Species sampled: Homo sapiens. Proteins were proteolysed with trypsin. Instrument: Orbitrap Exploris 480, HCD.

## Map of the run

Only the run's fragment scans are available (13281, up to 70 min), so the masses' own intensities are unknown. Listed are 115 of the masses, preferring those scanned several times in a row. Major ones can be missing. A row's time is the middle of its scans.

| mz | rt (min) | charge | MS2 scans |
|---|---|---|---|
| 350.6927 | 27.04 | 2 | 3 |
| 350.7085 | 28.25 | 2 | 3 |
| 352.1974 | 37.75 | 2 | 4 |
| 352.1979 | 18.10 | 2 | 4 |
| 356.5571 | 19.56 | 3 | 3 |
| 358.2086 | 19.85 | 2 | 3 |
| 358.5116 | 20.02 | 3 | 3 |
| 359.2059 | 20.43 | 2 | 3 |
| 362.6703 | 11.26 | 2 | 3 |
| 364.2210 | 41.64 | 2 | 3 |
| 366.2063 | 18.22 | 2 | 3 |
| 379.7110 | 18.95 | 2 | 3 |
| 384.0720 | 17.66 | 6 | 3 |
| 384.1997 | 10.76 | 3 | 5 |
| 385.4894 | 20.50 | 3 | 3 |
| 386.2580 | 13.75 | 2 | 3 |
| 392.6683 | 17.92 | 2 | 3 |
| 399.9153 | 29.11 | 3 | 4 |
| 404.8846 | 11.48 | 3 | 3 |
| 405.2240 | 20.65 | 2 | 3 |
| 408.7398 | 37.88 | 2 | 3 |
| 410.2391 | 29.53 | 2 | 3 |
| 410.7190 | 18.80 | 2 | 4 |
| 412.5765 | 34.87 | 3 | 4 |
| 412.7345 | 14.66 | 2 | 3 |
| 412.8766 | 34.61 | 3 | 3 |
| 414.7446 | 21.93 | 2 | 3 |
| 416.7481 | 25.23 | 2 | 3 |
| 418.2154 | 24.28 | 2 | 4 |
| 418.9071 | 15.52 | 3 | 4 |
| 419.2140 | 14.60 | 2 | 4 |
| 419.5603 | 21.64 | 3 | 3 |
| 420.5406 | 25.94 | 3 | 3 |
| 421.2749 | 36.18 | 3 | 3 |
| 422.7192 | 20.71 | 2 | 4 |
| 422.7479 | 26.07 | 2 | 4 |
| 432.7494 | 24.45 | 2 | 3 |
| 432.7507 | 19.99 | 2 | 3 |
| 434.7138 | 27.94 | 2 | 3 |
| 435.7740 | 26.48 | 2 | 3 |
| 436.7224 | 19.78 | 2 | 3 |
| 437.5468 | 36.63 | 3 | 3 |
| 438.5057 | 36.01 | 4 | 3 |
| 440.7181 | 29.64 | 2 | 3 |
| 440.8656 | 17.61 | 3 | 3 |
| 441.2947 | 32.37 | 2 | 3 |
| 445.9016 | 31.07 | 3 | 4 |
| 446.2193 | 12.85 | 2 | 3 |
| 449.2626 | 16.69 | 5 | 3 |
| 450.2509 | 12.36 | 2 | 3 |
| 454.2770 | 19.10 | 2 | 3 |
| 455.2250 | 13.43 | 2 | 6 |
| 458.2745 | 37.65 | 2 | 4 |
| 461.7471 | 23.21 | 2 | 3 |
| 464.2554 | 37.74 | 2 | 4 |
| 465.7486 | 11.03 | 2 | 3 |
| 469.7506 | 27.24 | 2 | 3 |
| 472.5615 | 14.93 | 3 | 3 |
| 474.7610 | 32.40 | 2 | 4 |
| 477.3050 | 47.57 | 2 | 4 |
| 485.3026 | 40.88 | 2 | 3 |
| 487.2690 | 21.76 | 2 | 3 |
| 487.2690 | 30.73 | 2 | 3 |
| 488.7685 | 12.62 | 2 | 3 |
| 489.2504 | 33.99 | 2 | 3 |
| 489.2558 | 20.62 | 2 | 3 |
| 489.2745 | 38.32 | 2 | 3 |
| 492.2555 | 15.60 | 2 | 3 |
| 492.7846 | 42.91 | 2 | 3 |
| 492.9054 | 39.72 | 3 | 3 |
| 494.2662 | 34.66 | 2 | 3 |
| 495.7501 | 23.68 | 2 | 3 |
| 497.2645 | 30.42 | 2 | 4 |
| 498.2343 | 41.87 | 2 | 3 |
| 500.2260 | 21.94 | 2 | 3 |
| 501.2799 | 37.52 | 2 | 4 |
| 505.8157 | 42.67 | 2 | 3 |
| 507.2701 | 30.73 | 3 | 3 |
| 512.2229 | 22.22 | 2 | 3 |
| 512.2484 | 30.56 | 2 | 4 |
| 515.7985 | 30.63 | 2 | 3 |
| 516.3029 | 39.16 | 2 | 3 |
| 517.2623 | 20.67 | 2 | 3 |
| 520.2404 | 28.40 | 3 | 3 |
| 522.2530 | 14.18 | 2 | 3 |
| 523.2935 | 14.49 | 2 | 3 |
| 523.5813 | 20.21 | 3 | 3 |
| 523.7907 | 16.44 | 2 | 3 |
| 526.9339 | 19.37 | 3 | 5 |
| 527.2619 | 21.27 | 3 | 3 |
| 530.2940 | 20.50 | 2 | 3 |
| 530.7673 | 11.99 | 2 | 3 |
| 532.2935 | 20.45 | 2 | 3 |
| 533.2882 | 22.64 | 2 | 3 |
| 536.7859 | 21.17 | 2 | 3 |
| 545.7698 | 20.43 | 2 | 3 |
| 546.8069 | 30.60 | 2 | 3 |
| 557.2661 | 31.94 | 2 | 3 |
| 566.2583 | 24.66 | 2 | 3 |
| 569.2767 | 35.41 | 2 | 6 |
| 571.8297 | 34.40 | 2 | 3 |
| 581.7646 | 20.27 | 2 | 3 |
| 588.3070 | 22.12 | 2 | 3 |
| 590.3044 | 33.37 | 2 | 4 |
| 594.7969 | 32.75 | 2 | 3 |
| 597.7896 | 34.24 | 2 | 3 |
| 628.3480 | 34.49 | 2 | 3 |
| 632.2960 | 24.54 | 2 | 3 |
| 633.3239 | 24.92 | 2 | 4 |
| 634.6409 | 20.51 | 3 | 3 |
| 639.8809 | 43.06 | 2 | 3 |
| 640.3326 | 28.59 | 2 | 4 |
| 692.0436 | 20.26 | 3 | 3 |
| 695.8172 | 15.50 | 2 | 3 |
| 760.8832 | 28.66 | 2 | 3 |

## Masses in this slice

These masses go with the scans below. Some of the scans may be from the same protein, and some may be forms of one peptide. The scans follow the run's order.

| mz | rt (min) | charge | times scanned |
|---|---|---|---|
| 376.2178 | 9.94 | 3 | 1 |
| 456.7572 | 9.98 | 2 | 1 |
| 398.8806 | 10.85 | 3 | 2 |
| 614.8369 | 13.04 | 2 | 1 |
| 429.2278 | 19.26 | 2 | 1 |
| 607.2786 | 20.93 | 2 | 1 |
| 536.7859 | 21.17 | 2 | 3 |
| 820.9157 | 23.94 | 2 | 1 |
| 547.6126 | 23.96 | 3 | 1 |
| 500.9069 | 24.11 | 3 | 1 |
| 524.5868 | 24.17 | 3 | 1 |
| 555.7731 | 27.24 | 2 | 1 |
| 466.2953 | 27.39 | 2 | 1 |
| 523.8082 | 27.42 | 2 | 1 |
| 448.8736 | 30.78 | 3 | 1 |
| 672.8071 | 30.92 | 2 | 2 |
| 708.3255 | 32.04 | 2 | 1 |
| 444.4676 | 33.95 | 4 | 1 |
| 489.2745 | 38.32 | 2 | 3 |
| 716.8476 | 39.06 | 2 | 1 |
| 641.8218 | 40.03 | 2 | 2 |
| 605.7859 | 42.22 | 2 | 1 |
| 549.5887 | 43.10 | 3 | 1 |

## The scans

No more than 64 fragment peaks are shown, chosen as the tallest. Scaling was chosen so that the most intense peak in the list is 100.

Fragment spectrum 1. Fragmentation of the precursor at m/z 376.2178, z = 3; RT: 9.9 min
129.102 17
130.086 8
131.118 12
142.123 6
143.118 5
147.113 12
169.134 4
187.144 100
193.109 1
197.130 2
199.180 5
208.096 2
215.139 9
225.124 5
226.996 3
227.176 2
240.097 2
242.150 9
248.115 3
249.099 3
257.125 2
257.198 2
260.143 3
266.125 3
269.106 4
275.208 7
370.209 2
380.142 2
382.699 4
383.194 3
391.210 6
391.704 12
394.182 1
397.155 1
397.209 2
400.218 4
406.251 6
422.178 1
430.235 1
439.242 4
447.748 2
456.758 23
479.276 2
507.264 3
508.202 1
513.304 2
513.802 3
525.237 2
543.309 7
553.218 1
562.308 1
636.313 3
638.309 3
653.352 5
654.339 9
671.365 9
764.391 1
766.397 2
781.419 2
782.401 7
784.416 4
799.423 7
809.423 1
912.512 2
Peptide: TILQQHMKK (prob. 0.99)
Source protein: Histone acetyltransferase KAT6A (KAT6A, Q92794)
Annotation:
| m/z | ion |
|---|---|
| 129.102 | y1-18 |
| 130.086 | y1-17 |
| 147.113 | y1 |
| 187.144 | a2 |
| 197.130 | b2-18 |
| 199.180 | internal-IL-28 |
| 215.139 | b2 |
| 227.176 | internal-IL |
| 242.150 | internal-LQ |
| 257.125 | internal-QQ |
| 257.198 | y2-18 |
| 260.143 | internal-MK |
| 266.125 | internal-QH |
| 269.106 | internal-HM |
| 275.208 | y2 |
| 370.209 | precursor-18(3+) |
| 391.704 | y6-17(2+) |
| 394.182 | internal-QQH |
| 400.218 | y6(2+) |
| 406.251 | y3 |
| 456.758 | y7(2+) |
| 513.304 | y8(2+) |
| 543.309 | y4 |
| 654.339 | y5-17 |
| 671.365 | y5 |
| 782.401 | y6-17 |
| 799.423 | y6 |
| 912.512 | y7 |

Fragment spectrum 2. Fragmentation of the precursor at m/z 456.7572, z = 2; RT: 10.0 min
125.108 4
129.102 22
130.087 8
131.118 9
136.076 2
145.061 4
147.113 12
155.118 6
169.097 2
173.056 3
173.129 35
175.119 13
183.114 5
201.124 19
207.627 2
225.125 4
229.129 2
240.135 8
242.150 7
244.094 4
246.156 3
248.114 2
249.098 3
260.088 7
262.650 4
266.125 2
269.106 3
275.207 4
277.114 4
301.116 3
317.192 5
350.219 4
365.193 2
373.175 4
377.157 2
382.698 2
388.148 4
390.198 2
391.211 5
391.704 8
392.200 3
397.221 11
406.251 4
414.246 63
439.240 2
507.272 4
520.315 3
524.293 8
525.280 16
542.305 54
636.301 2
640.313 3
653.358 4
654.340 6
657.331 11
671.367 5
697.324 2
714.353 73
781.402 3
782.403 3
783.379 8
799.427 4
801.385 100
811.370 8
Against scan 1, the neutral mass is about 214.13 Da lighter. The peaks in common include scan 1's y1, y2, y3, y5 and y6.
Peptide: LQQHMKK (prob. 0.80)
Source protein: Histone acetyltransferase KAT6A (KAT6A, Q92794), if the peptide is right
Annotation:
| m/z | ion |
|---|---|
| 129.102 | y1-18 |
| 130.087 | y1-17 |
| 147.113 | y1 |
| 225.125 | b2-17 |
| 242.150 | b2 |
| 275.207 | y2 |
| 391.704 | y6-17(2+) |
| 406.251 | y3 |
| 507.272 | b4 |
| 654.340 | y5-17 |
| 671.367 | y5 |
| 782.403 | y6-17 |
| 799.427 | y6 |

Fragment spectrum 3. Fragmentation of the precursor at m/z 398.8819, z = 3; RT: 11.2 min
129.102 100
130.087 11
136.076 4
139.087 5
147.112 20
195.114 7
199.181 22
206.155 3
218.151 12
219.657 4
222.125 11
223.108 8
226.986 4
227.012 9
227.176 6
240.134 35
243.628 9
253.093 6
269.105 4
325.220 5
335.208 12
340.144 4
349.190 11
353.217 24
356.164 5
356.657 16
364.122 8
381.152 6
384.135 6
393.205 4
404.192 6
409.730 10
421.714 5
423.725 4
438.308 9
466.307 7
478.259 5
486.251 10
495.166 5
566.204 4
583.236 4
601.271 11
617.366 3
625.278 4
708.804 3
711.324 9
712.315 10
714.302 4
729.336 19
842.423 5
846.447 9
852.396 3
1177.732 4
Peptide: [Glu->pyro-Glu]-EKLIQDHMAK (prob. 0.75)
Source protein: Histone acetyltransferase KAT6A (KAT6A, Q92794), if the peptide is right
Annotation:
| m/z | ion |
|---|---|
| 129.102 | y1-18 |
| 130.087 | y1-17 |
| 147.112 | y1 |
| 199.181 | internal-LI-28 |
| 218.151 | y2 |
| 222.125 | b2-18 |
| 223.108 | b2-17 |
| 227.176 | internal-LI |
| 240.134 | b2 |
| 243.628 | y4(2+) |
| 253.093 | internal-DH |
| 269.105 | internal-HM |
| 325.220 | a3 |
| 335.208 | b3-18 |
| 340.144 | internal-HMA |
| 349.190 | y3 |
| 353.217 | b3 |
| 356.164 | y6-18(2+) |
| 356.657 | y6-17(2+) |
| 381.152 | internal-QDH |
| 384.135 | internal-DHM |
| 393.205 | precursor-17(3+) |
| 421.714 | y7(2+) |
| 423.725 | b7(2+) |
| 438.308 | a4 |
| 466.307 | b4 |
| 478.259 | y8(2+) |
| 486.251 | y4 |
| 601.271 | y5 |
| 711.324 | y6-18 |
| 712.315 | y6-17 |
| 729.336 | y6 |
| 842.423 | y7 |
| 846.447 | b7 |

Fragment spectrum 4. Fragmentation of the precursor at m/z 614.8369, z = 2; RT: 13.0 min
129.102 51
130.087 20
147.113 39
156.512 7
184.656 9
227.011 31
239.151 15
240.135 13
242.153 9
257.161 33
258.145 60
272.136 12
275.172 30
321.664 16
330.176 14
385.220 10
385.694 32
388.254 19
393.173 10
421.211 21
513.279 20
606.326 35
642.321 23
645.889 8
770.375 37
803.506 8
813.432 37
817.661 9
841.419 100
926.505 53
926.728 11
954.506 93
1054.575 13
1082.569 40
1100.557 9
Peptide: RDIQEQALQK (prob. 0.99)
Source protein: Histone acetyltransferase KAT6A (KAT6A, Q92794)
Annotation:
| m/z | ion |
|---|---|
| 129.102 | y1-18 |
| 130.087 | y1-17 |
| 147.113 | y1 |
| 242.153 | internal-IQ |
| 257.161 | y2-18 |
| 258.145 | y2-17 |
| 272.136 | b2 |
| 275.172 | y2 |
| 321.664 | b5(2+) |
| 385.220 | b3 |
| 385.694 | b6(2+) |
| 388.254 | y3 |
| 421.211 | b7(2+) |
| 513.279 | b4 |
| 606.326 | precursor-17(2+) |
| 642.321 | b5 |
| 770.375 | b6 |
| 841.419 | b7 |
| 926.505 | a8 |
| 954.506 | b8 |
| 1082.569 | b9 |

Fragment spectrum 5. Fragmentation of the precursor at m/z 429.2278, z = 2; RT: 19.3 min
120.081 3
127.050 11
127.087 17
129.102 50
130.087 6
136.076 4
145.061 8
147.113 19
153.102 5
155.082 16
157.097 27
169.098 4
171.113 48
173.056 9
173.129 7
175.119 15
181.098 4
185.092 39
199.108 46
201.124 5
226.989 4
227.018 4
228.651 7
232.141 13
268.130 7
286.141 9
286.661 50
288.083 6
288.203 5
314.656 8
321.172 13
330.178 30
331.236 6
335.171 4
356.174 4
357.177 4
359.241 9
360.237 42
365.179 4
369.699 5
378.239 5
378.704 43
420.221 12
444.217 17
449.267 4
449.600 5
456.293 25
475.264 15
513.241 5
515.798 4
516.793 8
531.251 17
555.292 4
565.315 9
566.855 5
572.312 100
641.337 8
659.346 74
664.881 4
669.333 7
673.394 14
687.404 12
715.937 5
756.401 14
Peptide: TPSPDGRK (prob. 0.99)
Source protein: Histone acetyltransferase KAT6A (KAT6A, Q92794)
Annotation:
| m/z | ion |
|---|---|
| 129.102 | y1-18 |
| 130.087 | y1-17 |
| 145.061 | internal-DG-28 |
| 147.113 | y1 |
| 157.097 | internal-PS-28 |
| 171.113 | a2 |
| 173.056 | internal-DG |
| 181.098 | b2-18 |
| 185.092 | internal-PS |
| 199.108 | b2 |
| 268.130 | b3-18 |
| 286.141 | b3 |
| 286.661 | y5(2+) |
| 321.172 | y6-18(2+) |
| 330.178 | y6(2+) |
| 356.174 | b7(2+) |
| 360.237 | y3 |
| 365.179 | b4-18 |
| 369.699 | y7-18(2+) |
| 378.704 | y7(2+) |
| 420.221 | precursor-18(2+) |
| 475.264 | y4 |
| 555.292 | y5-17 |
| 572.312 | y5 |
| 641.337 | y6-18 |
| 659.346 | y6 |
| 756.401 | y7 |

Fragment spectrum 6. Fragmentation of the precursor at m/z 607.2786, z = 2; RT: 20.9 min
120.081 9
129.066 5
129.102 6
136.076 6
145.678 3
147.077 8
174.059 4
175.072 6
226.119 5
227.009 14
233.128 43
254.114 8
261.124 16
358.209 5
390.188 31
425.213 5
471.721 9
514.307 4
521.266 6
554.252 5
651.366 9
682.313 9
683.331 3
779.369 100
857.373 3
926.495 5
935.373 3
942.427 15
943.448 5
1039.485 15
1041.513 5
Peptide: SSPYPQEYSR (prob. 0.99)
Source protein: Histone acetyltransferase KAT6A (KAT6A, Q92794)
Annotation:
| m/z | ion |
|---|---|
| 136.076 | Imm-Y |
| 147.077 | a2 |
| 175.072 | b2 |
| 226.119 | internal-PQ |
| 233.128 | internal-PY-28 |
| 254.114 | b3-18 |
| 261.124 | internal-PY |
| 390.188 | y6(2+) |
| 425.213 | y3 |
| 471.721 | y7(2+) |
| 554.252 | y4 |
| 682.313 | y5 |
| 779.369 | y6 |
| 935.373 | b8-17 |
| 942.427 | y7 |
| 1039.485 | y8 |

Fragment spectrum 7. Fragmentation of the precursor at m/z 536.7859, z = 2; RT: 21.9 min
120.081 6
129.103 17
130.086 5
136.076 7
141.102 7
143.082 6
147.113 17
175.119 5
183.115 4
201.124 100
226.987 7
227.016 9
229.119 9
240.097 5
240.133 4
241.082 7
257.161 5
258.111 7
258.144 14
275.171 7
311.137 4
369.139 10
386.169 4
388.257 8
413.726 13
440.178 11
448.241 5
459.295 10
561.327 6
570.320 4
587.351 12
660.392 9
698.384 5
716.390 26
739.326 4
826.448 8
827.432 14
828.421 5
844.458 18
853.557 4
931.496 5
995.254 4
Compared with scan 4, this peptide measures about 156.10 Da lighter. Recurring here: that scan's y1, y2 and y3. Moved by the same mass: scan 4's b3 to 229.119 (b2 here).
Peptide: DIQEQALQK (prob. 0.99)
Source protein: Histone acetyltransferase KAT6A (KAT6A, Q92794)
Annotation:
| m/z | ion |
|---|---|
| 129.103 | y1-18 |
| 130.086 | y1-17 |
| 147.113 | y1 |
| 201.124 | a2 |
| 229.119 | b2 |
| 240.097 | internal-QE-18 |
| 257.161 | y2-18 |
| 258.111 | internal-QE |
| 258.144 | y2-17 |
| 275.171 | y2 |
| 386.169 | internal-QEQ |
| 388.257 | y3 |
| 413.726 | y7-18(2+) |
| 459.295 | y4 |
| 570.320 | y5-17 |
| 587.351 | y5 |
| 698.384 | y6-18 |
| 716.390 | y6 |
| 826.448 | y7-18 |
| 827.432 | y7-17 |
| 844.458 | y7 |

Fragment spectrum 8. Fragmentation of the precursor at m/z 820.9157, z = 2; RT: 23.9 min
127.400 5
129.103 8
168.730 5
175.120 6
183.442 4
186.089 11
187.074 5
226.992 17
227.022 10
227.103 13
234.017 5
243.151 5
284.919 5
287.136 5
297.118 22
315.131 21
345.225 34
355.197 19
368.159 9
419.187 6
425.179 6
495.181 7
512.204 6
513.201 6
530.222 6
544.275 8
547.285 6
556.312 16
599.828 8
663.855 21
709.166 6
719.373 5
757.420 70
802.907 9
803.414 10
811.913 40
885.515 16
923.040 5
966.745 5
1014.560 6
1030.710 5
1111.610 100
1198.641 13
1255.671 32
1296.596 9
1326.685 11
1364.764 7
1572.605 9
Peptide: EGQAGSPEKPLSDLGR (prob. 0.99)
Source protein: Histone acetyltransferase KAT6A (KAT6A, Q92794) (or a close relative)
Annotation:
| m/z | ion |
|---|---|
| 175.120 | y1 |
| 186.089 | internal-GQ |
| 187.074 | b2 |
| 227.103 | internal-PE |
| 287.136 | a3 |
| 297.118 | b3-18 |
| 315.131 | b3 |
| 345.225 | y3 |
| 355.197 | internal-PEK |
| 368.159 | b4-18 |
| 425.179 | b5-18 |
| 512.204 | b6-18 |
| 513.201 | b6-17 |
| 530.222 | b6 |
| 547.285 | y5 |
| 556.312 | y10(2+) |
| 599.828 | y11(2+) |
| 663.855 | y13(2+) |
| 719.373 | y14-17(2+) |
| 757.420 | y7 |
| 811.913 | precursor-18(2+) |
| 885.515 | y8 |
| 1014.560 | y9 |
| 1111.610 | y10 |
| 1198.641 | y11 |
| 1255.671 | y12 |
| 1296.596 | b13 |
| 1326.685 | y13 |

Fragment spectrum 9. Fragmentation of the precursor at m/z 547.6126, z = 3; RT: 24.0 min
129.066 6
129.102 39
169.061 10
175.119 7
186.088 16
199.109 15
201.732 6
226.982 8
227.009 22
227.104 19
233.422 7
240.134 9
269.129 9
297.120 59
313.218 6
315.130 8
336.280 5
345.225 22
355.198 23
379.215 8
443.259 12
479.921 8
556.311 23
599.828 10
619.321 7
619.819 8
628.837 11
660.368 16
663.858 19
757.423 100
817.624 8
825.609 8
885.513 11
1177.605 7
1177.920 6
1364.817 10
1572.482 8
Same neutral mass as scan 8, at another charge and at about the same time. The peaks in common include scan 8's b3, y1, y3, y7, y8, y10(2+), y11(2+) and y13(2+).
Peptide: EGQAGSPEKPLSDLGR (prob. 0.99)
Source protein: Histone acetyltransferase KAT6A (KAT6A, Q92794) (or a close relative)
Annotation:
| m/z | ion |
|---|---|
| 129.066 | internal-AG |
| 169.061 | b2-18 |
| 175.119 | y1 |
| 186.088 | internal-GQ |
| 199.109 | internal-PE-28 |
| 227.104 | internal-PE |
| 297.120 | b3-18 |
| 315.130 | b3 |
| 345.225 | y3 |
| 355.198 | internal-PEK |
| 379.215 | y7(2+) |
| 443.259 | y8(2+) |
| 556.311 | y10(2+) |
| 599.828 | y11(2+) |
| 619.819 | y12-17(2+) |
| 660.368 | y6 |
| 663.858 | y13(2+) |
| 757.423 | y7 |
| 885.513 | y8 |

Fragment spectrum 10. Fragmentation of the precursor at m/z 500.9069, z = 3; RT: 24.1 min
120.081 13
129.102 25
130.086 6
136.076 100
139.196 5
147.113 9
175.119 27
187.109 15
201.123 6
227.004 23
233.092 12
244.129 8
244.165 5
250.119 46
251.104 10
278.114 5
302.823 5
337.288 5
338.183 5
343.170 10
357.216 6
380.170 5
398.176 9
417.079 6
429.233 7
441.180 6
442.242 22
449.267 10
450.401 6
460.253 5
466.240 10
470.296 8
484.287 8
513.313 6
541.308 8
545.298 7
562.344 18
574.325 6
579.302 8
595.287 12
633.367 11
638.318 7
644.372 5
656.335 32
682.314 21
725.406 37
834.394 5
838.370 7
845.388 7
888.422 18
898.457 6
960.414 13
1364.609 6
Peptide: RGEVVDYSEQYR (prob. 0.99)
Source protein: Histone acetyltransferase KAT6A (KAT6A, Q92794)
Annotation:
| m/z | ion |
|---|---|
| 136.076 | Imm-Y |
| 175.119 | y1 |
| 233.092 | internal-YS-18 |
| 251.104 | internal-YS |
| 338.183 | y2 |
| 343.170 | b3 |
| 442.242 | b4 |
| 466.240 | y3 |
| 513.313 | a5 |
| 541.308 | b5 |
| 595.287 | y4 |
| 638.318 | b6-18 |
| 656.335 | b6 |
| 682.314 | y5 |
| 845.388 | y6 |
| 888.422 | b8-18 |
| 960.414 | y7 |

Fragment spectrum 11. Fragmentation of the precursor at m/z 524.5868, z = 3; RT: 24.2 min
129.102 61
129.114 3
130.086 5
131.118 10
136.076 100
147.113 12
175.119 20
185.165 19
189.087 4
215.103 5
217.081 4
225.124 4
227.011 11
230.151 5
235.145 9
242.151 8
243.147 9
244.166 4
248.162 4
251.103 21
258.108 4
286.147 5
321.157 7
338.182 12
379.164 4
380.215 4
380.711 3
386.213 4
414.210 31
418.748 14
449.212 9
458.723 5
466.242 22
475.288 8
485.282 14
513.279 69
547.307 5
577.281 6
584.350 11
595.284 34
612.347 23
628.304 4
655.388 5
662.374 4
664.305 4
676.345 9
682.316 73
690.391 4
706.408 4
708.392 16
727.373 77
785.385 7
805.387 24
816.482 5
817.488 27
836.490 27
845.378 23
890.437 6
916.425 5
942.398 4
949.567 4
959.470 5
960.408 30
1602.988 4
Relative to scan 10, this peptide measures about 71.04 Da heavier. Recurring here: scan 10's y1, y2, y3, y4, y5, y6 and y7. Moved by the same mass: scan 10's b3 to 414.210 (b4 here), b4 to 513.279 (b5 here), b5 to 612.347 (b6 here), b6 to 727.373 (b7 here).
Peptide: ARGEVVDYSEQYR (prob. 0.99)
Source protein: Histone acetyltransferase KAT6A (KAT6A, Q92794)
Annotation:
| m/z | ion |
|---|---|
| 129.114 | Imm-R |
| 136.076 | Imm-Y |
| 175.119 | y1 |
| 189.087 | internal-SE-28 |
| 215.103 | internal-VD |
| 217.081 | internal-SE |
| 251.103 | internal-YS |
| 258.108 | internal-EQ |
| 321.157 | y2-17 |
| 338.182 | y2 |
| 386.213 | a4 |
| 414.210 | b4 |
| 449.212 | y3-17 |
| 466.242 | y3 |
| 485.282 | a5 |
| 513.279 | b5 |
| 584.350 | a6 |
| 595.284 | y4 |
| 612.347 | b6 |
| 664.305 | y5-18 |
| 682.316 | y5 |
| 727.373 | b7 |
| 845.378 | y6 |
| 890.437 | b8 |
| 942.398 | y7-18 |
| 960.408 | y7 |

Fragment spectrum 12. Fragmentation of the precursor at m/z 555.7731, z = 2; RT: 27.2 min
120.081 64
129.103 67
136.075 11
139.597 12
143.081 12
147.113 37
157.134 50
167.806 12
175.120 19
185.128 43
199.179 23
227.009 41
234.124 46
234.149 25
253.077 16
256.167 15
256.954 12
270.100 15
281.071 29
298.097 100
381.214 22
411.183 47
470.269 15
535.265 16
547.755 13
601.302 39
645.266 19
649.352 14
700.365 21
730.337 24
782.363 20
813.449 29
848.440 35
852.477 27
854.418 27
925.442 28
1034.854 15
Peptide: C[Carbamidomethyl]HLVGYFSK (prob. 0.99)
Source protein: Histone acetyltransferase KAT6A (KAT6A, Q92794) (or a close relative)
Annotation:
| m/z | ion |
|---|---|
| 120.081 | Imm-F |
| 129.103 | y1-18 |
| 136.075 | Imm-Y |
| 147.113 | y1 |
| 234.149 | y2 |
| 270.100 | a2 |
| 298.097 | b2 |
| 381.214 | y3 |
| 411.183 | b3 |
| 601.302 | y5 |
| 700.365 | y6 |
| 730.337 | b6 |
| 813.449 | y7 |

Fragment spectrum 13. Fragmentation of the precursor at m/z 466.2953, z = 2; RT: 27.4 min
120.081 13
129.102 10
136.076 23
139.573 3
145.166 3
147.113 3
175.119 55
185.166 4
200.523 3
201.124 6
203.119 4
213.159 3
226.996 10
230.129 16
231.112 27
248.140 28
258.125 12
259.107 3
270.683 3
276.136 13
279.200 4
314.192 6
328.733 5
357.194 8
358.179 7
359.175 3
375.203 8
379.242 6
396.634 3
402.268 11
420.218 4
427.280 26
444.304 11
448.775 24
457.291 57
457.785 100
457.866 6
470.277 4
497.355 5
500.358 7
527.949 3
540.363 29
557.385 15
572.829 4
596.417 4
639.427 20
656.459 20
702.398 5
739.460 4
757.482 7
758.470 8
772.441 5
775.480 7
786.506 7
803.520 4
Peptide: QFVIIRR (prob. 0.95)
Source protein: Histone acetyltransferase KAT6A (KAT6A, Q92794)
Annotation:
| m/z | ion |
|---|---|
| 120.081 | Imm-F |
| 175.119 | y1 |
| 185.166 | internal-VI-28 |
| 213.159 | internal-VI |
| 248.140 | a2 |
| 258.125 | b2-18 |
| 259.107 | b2-17 |
| 270.683 | y4-17(2+) |
| 276.136 | b2 |
| 279.200 | y4(2+) |
| 314.192 | y2-17 |
| 328.733 | y5(2+) |
| 357.194 | b3-18 |
| 358.179 | b3-17 |
| 375.203 | b3 |
| 379.242 | b6(2+) |
| 402.268 | y6(2+) |
| 427.280 | y3-17 |
| 444.304 | y3 |
| 457.291 | precursor-18(2+) |
| 457.785 | precursor-17(2+) |
| 470.277 | b4-18 |
| 540.363 | y4-17 |
| 557.385 | y4 |
| 639.427 | y5-17 |
| 656.459 | y5 |
| 739.460 | b6-18 |
| 757.482 | b6 |
| 786.506 | y6-17 |
| 803.520 | y6 |

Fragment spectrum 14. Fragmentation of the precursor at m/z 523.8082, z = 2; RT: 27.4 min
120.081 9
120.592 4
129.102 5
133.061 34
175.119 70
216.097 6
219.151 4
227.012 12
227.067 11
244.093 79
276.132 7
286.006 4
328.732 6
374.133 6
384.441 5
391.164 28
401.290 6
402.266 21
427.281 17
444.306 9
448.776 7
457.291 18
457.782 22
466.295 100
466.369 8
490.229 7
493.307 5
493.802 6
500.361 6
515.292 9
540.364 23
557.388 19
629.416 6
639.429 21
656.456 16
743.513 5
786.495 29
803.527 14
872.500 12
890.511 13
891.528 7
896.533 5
Against scan 13, the neutral mass is about 115.03 Da heavier. Recurring here: scan 13's y1, y3, y4, y5, y5(2+), y6 and y6(2+). Shifted by that mass: scan 13's b2 to 391.164 (b3 here), b3 to 490.229 (b4 here), b6 to 872.500 (b7 here).
Peptide: DQFVIIRR (prob. 0.99)
Source protein: Histone acetyltransferase KAT6A (KAT6A, Q92794)
Annotation:
| m/z | ion |
|---|---|
| 120.081 | Imm-F |
| 175.119 | y1 |
| 216.097 | a2 |
| 227.067 | b2-17 |
| 244.093 | b2 |
| 276.132 | internal-QF |
| 328.732 | y5(2+) |
| 374.133 | b3-17 |
| 391.164 | b3 |
| 402.266 | y6(2+) |
| 427.281 | y3-17 |
| 444.306 | y3 |
| 457.782 | y7-17(2+) |
| 466.295 | y7(2+) |
| 490.229 | b4 |
| 515.292 | precursor-17(2+) |
| 540.364 | y4-17 |
| 557.388 | y4 |
| 639.429 | y5-17 |
| 656.456 | y5 |
| 786.495 | y6-17 |
| 803.527 | y6 |
| 872.500 | b7 |

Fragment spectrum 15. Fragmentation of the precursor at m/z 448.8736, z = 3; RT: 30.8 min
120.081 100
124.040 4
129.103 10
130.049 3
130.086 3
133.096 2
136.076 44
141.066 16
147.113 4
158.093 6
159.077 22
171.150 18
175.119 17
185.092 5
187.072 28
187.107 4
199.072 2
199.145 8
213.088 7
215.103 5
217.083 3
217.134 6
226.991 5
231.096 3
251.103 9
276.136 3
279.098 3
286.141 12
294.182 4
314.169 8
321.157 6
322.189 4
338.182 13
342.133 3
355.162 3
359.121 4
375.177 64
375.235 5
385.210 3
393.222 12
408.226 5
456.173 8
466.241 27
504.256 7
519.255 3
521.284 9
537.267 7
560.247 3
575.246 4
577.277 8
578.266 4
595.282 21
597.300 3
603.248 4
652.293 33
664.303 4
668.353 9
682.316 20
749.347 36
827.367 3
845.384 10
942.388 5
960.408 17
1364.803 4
Relative to scan 10, the neutral mass is about 156.10 Da lighter. Recurring here: that scan's y1, y2, y3, y4, y5, y6 and y7. Shifted by that mass: that scan's b3 to 187.072 (b2 here), b4 to 286.141 (b3 here), b5 to 385.210 (b4 here).
Peptide: GEVVDYSEQYR (prob. 0.99)
Source protein: Histone acetyltransferase KAT6A (KAT6A, Q92794)
Annotation:
| m/z | ion |
|---|---|
| 136.076 | Imm-Y |
| 158.093 | y1-17 |
| 159.077 | a2 |
| 175.119 | y1 |
| 187.072 | b2 |
| 286.141 | b3 |
| 314.169 | internal-VVD |
| 321.157 | y2-17 |
| 338.182 | y2 |
| 385.210 | b4 |
| 466.241 | y3 |
| 577.277 | y4-18 |
| 595.282 | y4 |
| 664.303 | y5-18 |
| 682.316 | y5 |
| 827.367 | y6-18 |
| 845.384 | y6 |
| 942.388 | y7-18 |
| 960.408 | y7 |

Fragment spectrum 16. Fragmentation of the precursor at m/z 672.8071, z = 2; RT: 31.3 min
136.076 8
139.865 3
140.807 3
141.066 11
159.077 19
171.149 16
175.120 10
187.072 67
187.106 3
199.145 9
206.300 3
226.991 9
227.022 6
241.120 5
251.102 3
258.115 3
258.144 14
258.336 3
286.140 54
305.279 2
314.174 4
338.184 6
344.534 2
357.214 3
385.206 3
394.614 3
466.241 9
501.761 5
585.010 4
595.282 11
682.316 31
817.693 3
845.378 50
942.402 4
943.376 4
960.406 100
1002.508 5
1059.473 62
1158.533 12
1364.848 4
The same neutral mass as scan 15, at another charge and at about the same time. The peaks in common include that scan's b4, y1, y2, y3, y4, y5, y6 and y7.
Peptide: GEVVDYSEQYR (prob. 0.99)
Source protein: Histone acetyltransferase KAT6A (KAT6A, Q92794)
Annotation:
| m/z | ion |
|---|---|
| 136.076 | Imm-Y |
| 159.077 | a2 |
| 171.149 | internal-VV-28 |
| 175.120 | y1 |
| 187.072 | b2 |
| 199.145 | internal-VV |
| 251.102 | internal-YS |
| 258.144 | a3 |
| 286.140 | b3 |
| 314.174 | internal-VVD |
| 338.184 | y2 |
| 357.214 | a4 |
| 385.206 | b4 |
| 466.241 | y3 |
| 595.282 | y4 |
| 682.316 | y5 |
| 845.378 | y6 |
| 942.402 | y7-18 |
| 943.376 | y7-17 |
| 960.406 | y7 |
| 1059.473 | y8 |
| 1158.533 | y9 |

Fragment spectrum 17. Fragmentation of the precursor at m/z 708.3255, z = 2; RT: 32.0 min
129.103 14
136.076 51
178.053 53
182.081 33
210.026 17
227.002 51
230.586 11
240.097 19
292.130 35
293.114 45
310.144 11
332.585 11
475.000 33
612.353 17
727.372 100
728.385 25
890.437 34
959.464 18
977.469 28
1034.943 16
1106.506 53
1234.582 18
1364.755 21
Against scan 11, the neutral mass is about 156.10 Da lighter. The peaks in common include that scan's b6, b7 and b8. Moved by the same mass: that scan's y2 to 182.081 (y1 here), y3 to 310.144 (y2 here).
Peptide: ARGEVVDYSEQY (prob. 0.99)
Source protein: Histone acetyltransferase KAT6A (KAT6A, Q92794)
Annotation:
| m/z | ion |
|---|---|
| 136.076 | Imm-Y |
| 182.081 | y1 |
| 292.130 | y2-18 |
| 293.114 | y2-17 |
| 310.144 | y2 |
| 612.353 | b6 |
| 727.372 | b7 |
| 890.437 | b8 |
| 959.464 | b9-18 |
| 977.469 | b9 |
| 1106.506 | b10 |
| 1234.582 | b11 |

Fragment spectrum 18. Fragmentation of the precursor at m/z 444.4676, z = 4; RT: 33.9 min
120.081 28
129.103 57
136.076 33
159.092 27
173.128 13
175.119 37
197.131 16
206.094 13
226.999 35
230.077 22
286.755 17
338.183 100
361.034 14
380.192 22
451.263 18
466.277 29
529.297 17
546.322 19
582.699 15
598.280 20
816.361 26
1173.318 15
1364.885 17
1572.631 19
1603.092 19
Peptide: KC[Carbamidomethyl]GWFHPPANEIYR (prob. 0.90)
Source protein: Histone acetyltransferase KAT6A (KAT6A, Q92794) (or a close relative)
Annotation:
| m/z | ion |
|---|---|
| 120.081 | Imm-F |
| 136.076 | Imm-Y |
| 159.092 | Imm-W |
| 175.119 | y1 |
| 338.183 | y2 |
| 380.192 | internal-PPAN |
| 451.263 | y3 |
| 598.280 | b10(2+) |
| 816.361 | b6 |

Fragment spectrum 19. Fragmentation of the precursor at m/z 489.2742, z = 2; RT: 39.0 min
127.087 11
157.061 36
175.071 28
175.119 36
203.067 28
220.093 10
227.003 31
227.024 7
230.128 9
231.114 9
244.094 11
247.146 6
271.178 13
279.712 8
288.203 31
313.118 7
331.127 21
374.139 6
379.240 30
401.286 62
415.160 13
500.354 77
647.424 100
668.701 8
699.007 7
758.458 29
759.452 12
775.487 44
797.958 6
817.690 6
Peptide: SDQFVIIR (prob. 0.99)
Source protein: Histone acetyltransferase KAT6A (KAT6A, Q92794)
Annotation:
| m/z | ion |
|---|---|
| 175.071 | a2 |
| 175.119 | y1 |
| 203.067 | b2 |
| 244.094 | internal-DQ |
| 247.146 | internal-FV |
| 271.178 | y2-17 |
| 288.203 | y2 |
| 313.118 | b3-18 |
| 331.127 | b3 |
| 401.286 | y3 |
| 500.354 | y4 |
| 647.424 | y5 |
| 758.458 | y6-17 |
| 775.487 | y6 |

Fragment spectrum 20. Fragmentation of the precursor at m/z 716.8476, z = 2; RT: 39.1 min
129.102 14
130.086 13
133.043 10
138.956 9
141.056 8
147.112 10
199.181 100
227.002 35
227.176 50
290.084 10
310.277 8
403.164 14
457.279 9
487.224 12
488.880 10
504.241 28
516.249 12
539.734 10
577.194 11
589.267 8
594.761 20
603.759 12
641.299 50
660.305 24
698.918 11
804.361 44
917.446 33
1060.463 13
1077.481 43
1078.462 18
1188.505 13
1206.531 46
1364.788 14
Peptide: ILEC[Carbamidomethyl]LYHQNDK (prob. 0.99)
Source protein: Histone acetyltransferase KAT6A (KAT6A, Q92794)
Annotation:
| m/z | ion |
|---|---|
| 129.102 | y1-18 |
| 130.086 | y1-17 |
| 133.043 | Imm-C(cam) |
| 147.112 | y1 |
| 199.181 | a2 |
| 227.176 | b2 |
| 403.164 | internal-LEC[Carbamidomethyl] |
| 504.241 | y4 |
| 516.249 | b4 |
| 594.761 | y9-18(2+) |
| 603.759 | y9(2+) |
| 641.299 | y5 |
| 660.305 | y10(2+) |
| 804.361 | y6 |
| 917.446 | y7 |
| 1060.463 | y8-17 |
| 1077.481 | y8 |
| 1188.505 | y9-18 |
| 1206.531 | y9 |

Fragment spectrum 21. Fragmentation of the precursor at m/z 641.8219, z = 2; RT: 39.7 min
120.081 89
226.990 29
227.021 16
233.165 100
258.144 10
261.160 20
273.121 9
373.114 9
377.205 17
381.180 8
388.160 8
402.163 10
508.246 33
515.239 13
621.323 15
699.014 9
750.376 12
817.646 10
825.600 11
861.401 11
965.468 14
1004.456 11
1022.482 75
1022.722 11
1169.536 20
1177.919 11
Peptide: LFGSQEIMTEK (prob. 0.99)
Source protein: Histone acetyltransferase KAT6A (KAT6A, Q92794)
Annotation:
| m/z | ion |
|---|---|
| 120.081 | Imm-F |
| 233.165 | a2 |
| 258.144 | y2-18 |
| 261.160 | b2 |
| 273.121 | internal-GSQ |
| 377.205 | y3 |
| 402.163 | internal-GSQE |
| 508.246 | y4 |
| 621.323 | y5 |
| 750.376 | y6 |
| 861.401 | y7-17 |
| 965.468 | y8 |
| 1004.456 | y9-18 |
| 1022.482 | y9 |
| 1169.536 | y10 |

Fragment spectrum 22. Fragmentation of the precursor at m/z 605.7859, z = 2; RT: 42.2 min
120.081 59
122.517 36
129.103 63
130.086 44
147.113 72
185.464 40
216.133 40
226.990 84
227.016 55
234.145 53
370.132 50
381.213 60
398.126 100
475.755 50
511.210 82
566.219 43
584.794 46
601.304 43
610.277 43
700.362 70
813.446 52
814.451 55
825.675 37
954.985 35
Against scan 12, the neutral mass is about 100.03 Da heavier. Recurring here: that scan's y1, y2, y3, y5, y6 and y7. Shifted by that mass: that scan's b2 to 398.126 (b3 here), b3 to 511.210 (b4 here).
Peptide: [Carbamyl]-GC[Carbamidomethyl]HLVGYFSK (prob. 0.90)
Source protein: Histone acetyltransferase KAT6A (KAT6A, Q92794) (or a close relative)
Annotation:
| m/z | ion |
|---|---|
| 120.081 | Imm-F |
| 129.103 | y1-18 |
| 130.086 | y1-17 |
| 147.113 | y1 |
| 216.133 | y2-18 |
| 234.145 | y2 |
| 370.132 | a3 |
| 381.213 | y3 |
| 398.126 | b3 |
| 475.755 | y8(2+) |
| 511.210 | b4 |
| 601.304 | y5 |
| 610.277 | b5 |
| 700.362 | y6 |
| 813.446 | y7 |

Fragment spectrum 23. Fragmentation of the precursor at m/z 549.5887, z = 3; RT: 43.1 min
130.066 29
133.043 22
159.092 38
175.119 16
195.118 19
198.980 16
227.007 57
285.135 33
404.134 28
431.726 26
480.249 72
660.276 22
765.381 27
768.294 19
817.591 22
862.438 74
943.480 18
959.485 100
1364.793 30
Peptide: C[Carbamidomethyl]GWFHPPANEIYR (prob. 0.90)
Source protein: Histone acetyltransferase KAT6A (KAT6A, Q92794) (or a close relative)
Annotation:
| m/z | ion |
|---|---|
| 133.043 | a1 |
| 159.092 | Imm-W |
| 175.119 | y1 |
| 285.135 | internal-FH |
| 404.134 | b3 |
| 431.726 | y7(2+) |
| 480.249 | y8(2+) |
| 765.381 | y6 |
| 862.438 | y7 |
| 959.485 | y8 |

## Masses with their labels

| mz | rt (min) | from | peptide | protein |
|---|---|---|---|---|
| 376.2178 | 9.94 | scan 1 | TILQQHMKK | KAT6A |
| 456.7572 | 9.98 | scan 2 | LQQHMKK (uncertain) | KAT6A, if the peptide is right |
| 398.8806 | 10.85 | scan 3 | [Glu->pyro-Glu]-EKLIQDHMAK (uncertain) | KAT6A, if the peptide is right |
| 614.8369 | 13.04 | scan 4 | RDIQEQALQK | KAT6A |
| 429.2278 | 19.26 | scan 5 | TPSPDGRK | KAT6A |
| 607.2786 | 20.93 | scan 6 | SSPYPQEYSR | KAT6A |
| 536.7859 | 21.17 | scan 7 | DIQEQALQK | KAT6A |
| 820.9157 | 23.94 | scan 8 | EGQAGSPEKPLSDLGR | KAT6A (or a close relative) |
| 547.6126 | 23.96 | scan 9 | EGQAGSPEKPLSDLGR | KAT6A (or a close relative) |
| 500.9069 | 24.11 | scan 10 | RGEVVDYSEQYR | KAT6A |
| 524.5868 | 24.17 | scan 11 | ARGEVVDYSEQYR | KAT6A |
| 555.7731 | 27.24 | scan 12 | C[Carbamidomethyl]HLVGYFSK | KAT6A (or a close relative) |
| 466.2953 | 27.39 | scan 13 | QFVIIRR | KAT6A |
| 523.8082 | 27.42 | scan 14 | DQFVIIRR | KAT6A |
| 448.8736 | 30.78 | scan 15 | GEVVDYSEQYR | KAT6A |
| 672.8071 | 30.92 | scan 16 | GEVVDYSEQYR | KAT6A |
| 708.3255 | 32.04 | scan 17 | ARGEVVDYSEQY | KAT6A |
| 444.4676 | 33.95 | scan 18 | KC[Carbamidomethyl]GWFHPPANEIYR | KAT6A (or a close relative) |
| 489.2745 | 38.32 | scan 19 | SDQFVIIR | KAT6A |
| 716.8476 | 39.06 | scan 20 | ILEC[Carbamidomethyl]LYHQNDK | KAT6A |
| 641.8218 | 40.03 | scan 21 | LFGSQEIMTEK | KAT6A |
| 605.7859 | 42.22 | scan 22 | [Carbamyl]-GC[Carbamidomethyl]HLVGYFSK | KAT6A (or a close relative) |
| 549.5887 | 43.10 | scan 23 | C[Carbamidomethyl]GWFHPPANEIYR | KAT6A (or a close relative) |

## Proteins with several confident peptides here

- Scans 1, 4, 5, 6, 7, 8, 9, 10, 11, 12, 13, 14, 15, 16, 17, 18, 19, 20, 21, 22 and 23: 19 peptides of Histone acetyltransferase KAT6A (KAT6A, Q92794). These scans cover residues 418-438, 470-480, 486-495, 524-533, 551-572, 625-634, 673-688, 699-709 and 741-749 of its 2004 residues. 5 of the peptides could also come from a close relative. Scans 2 and 3 may belong here too.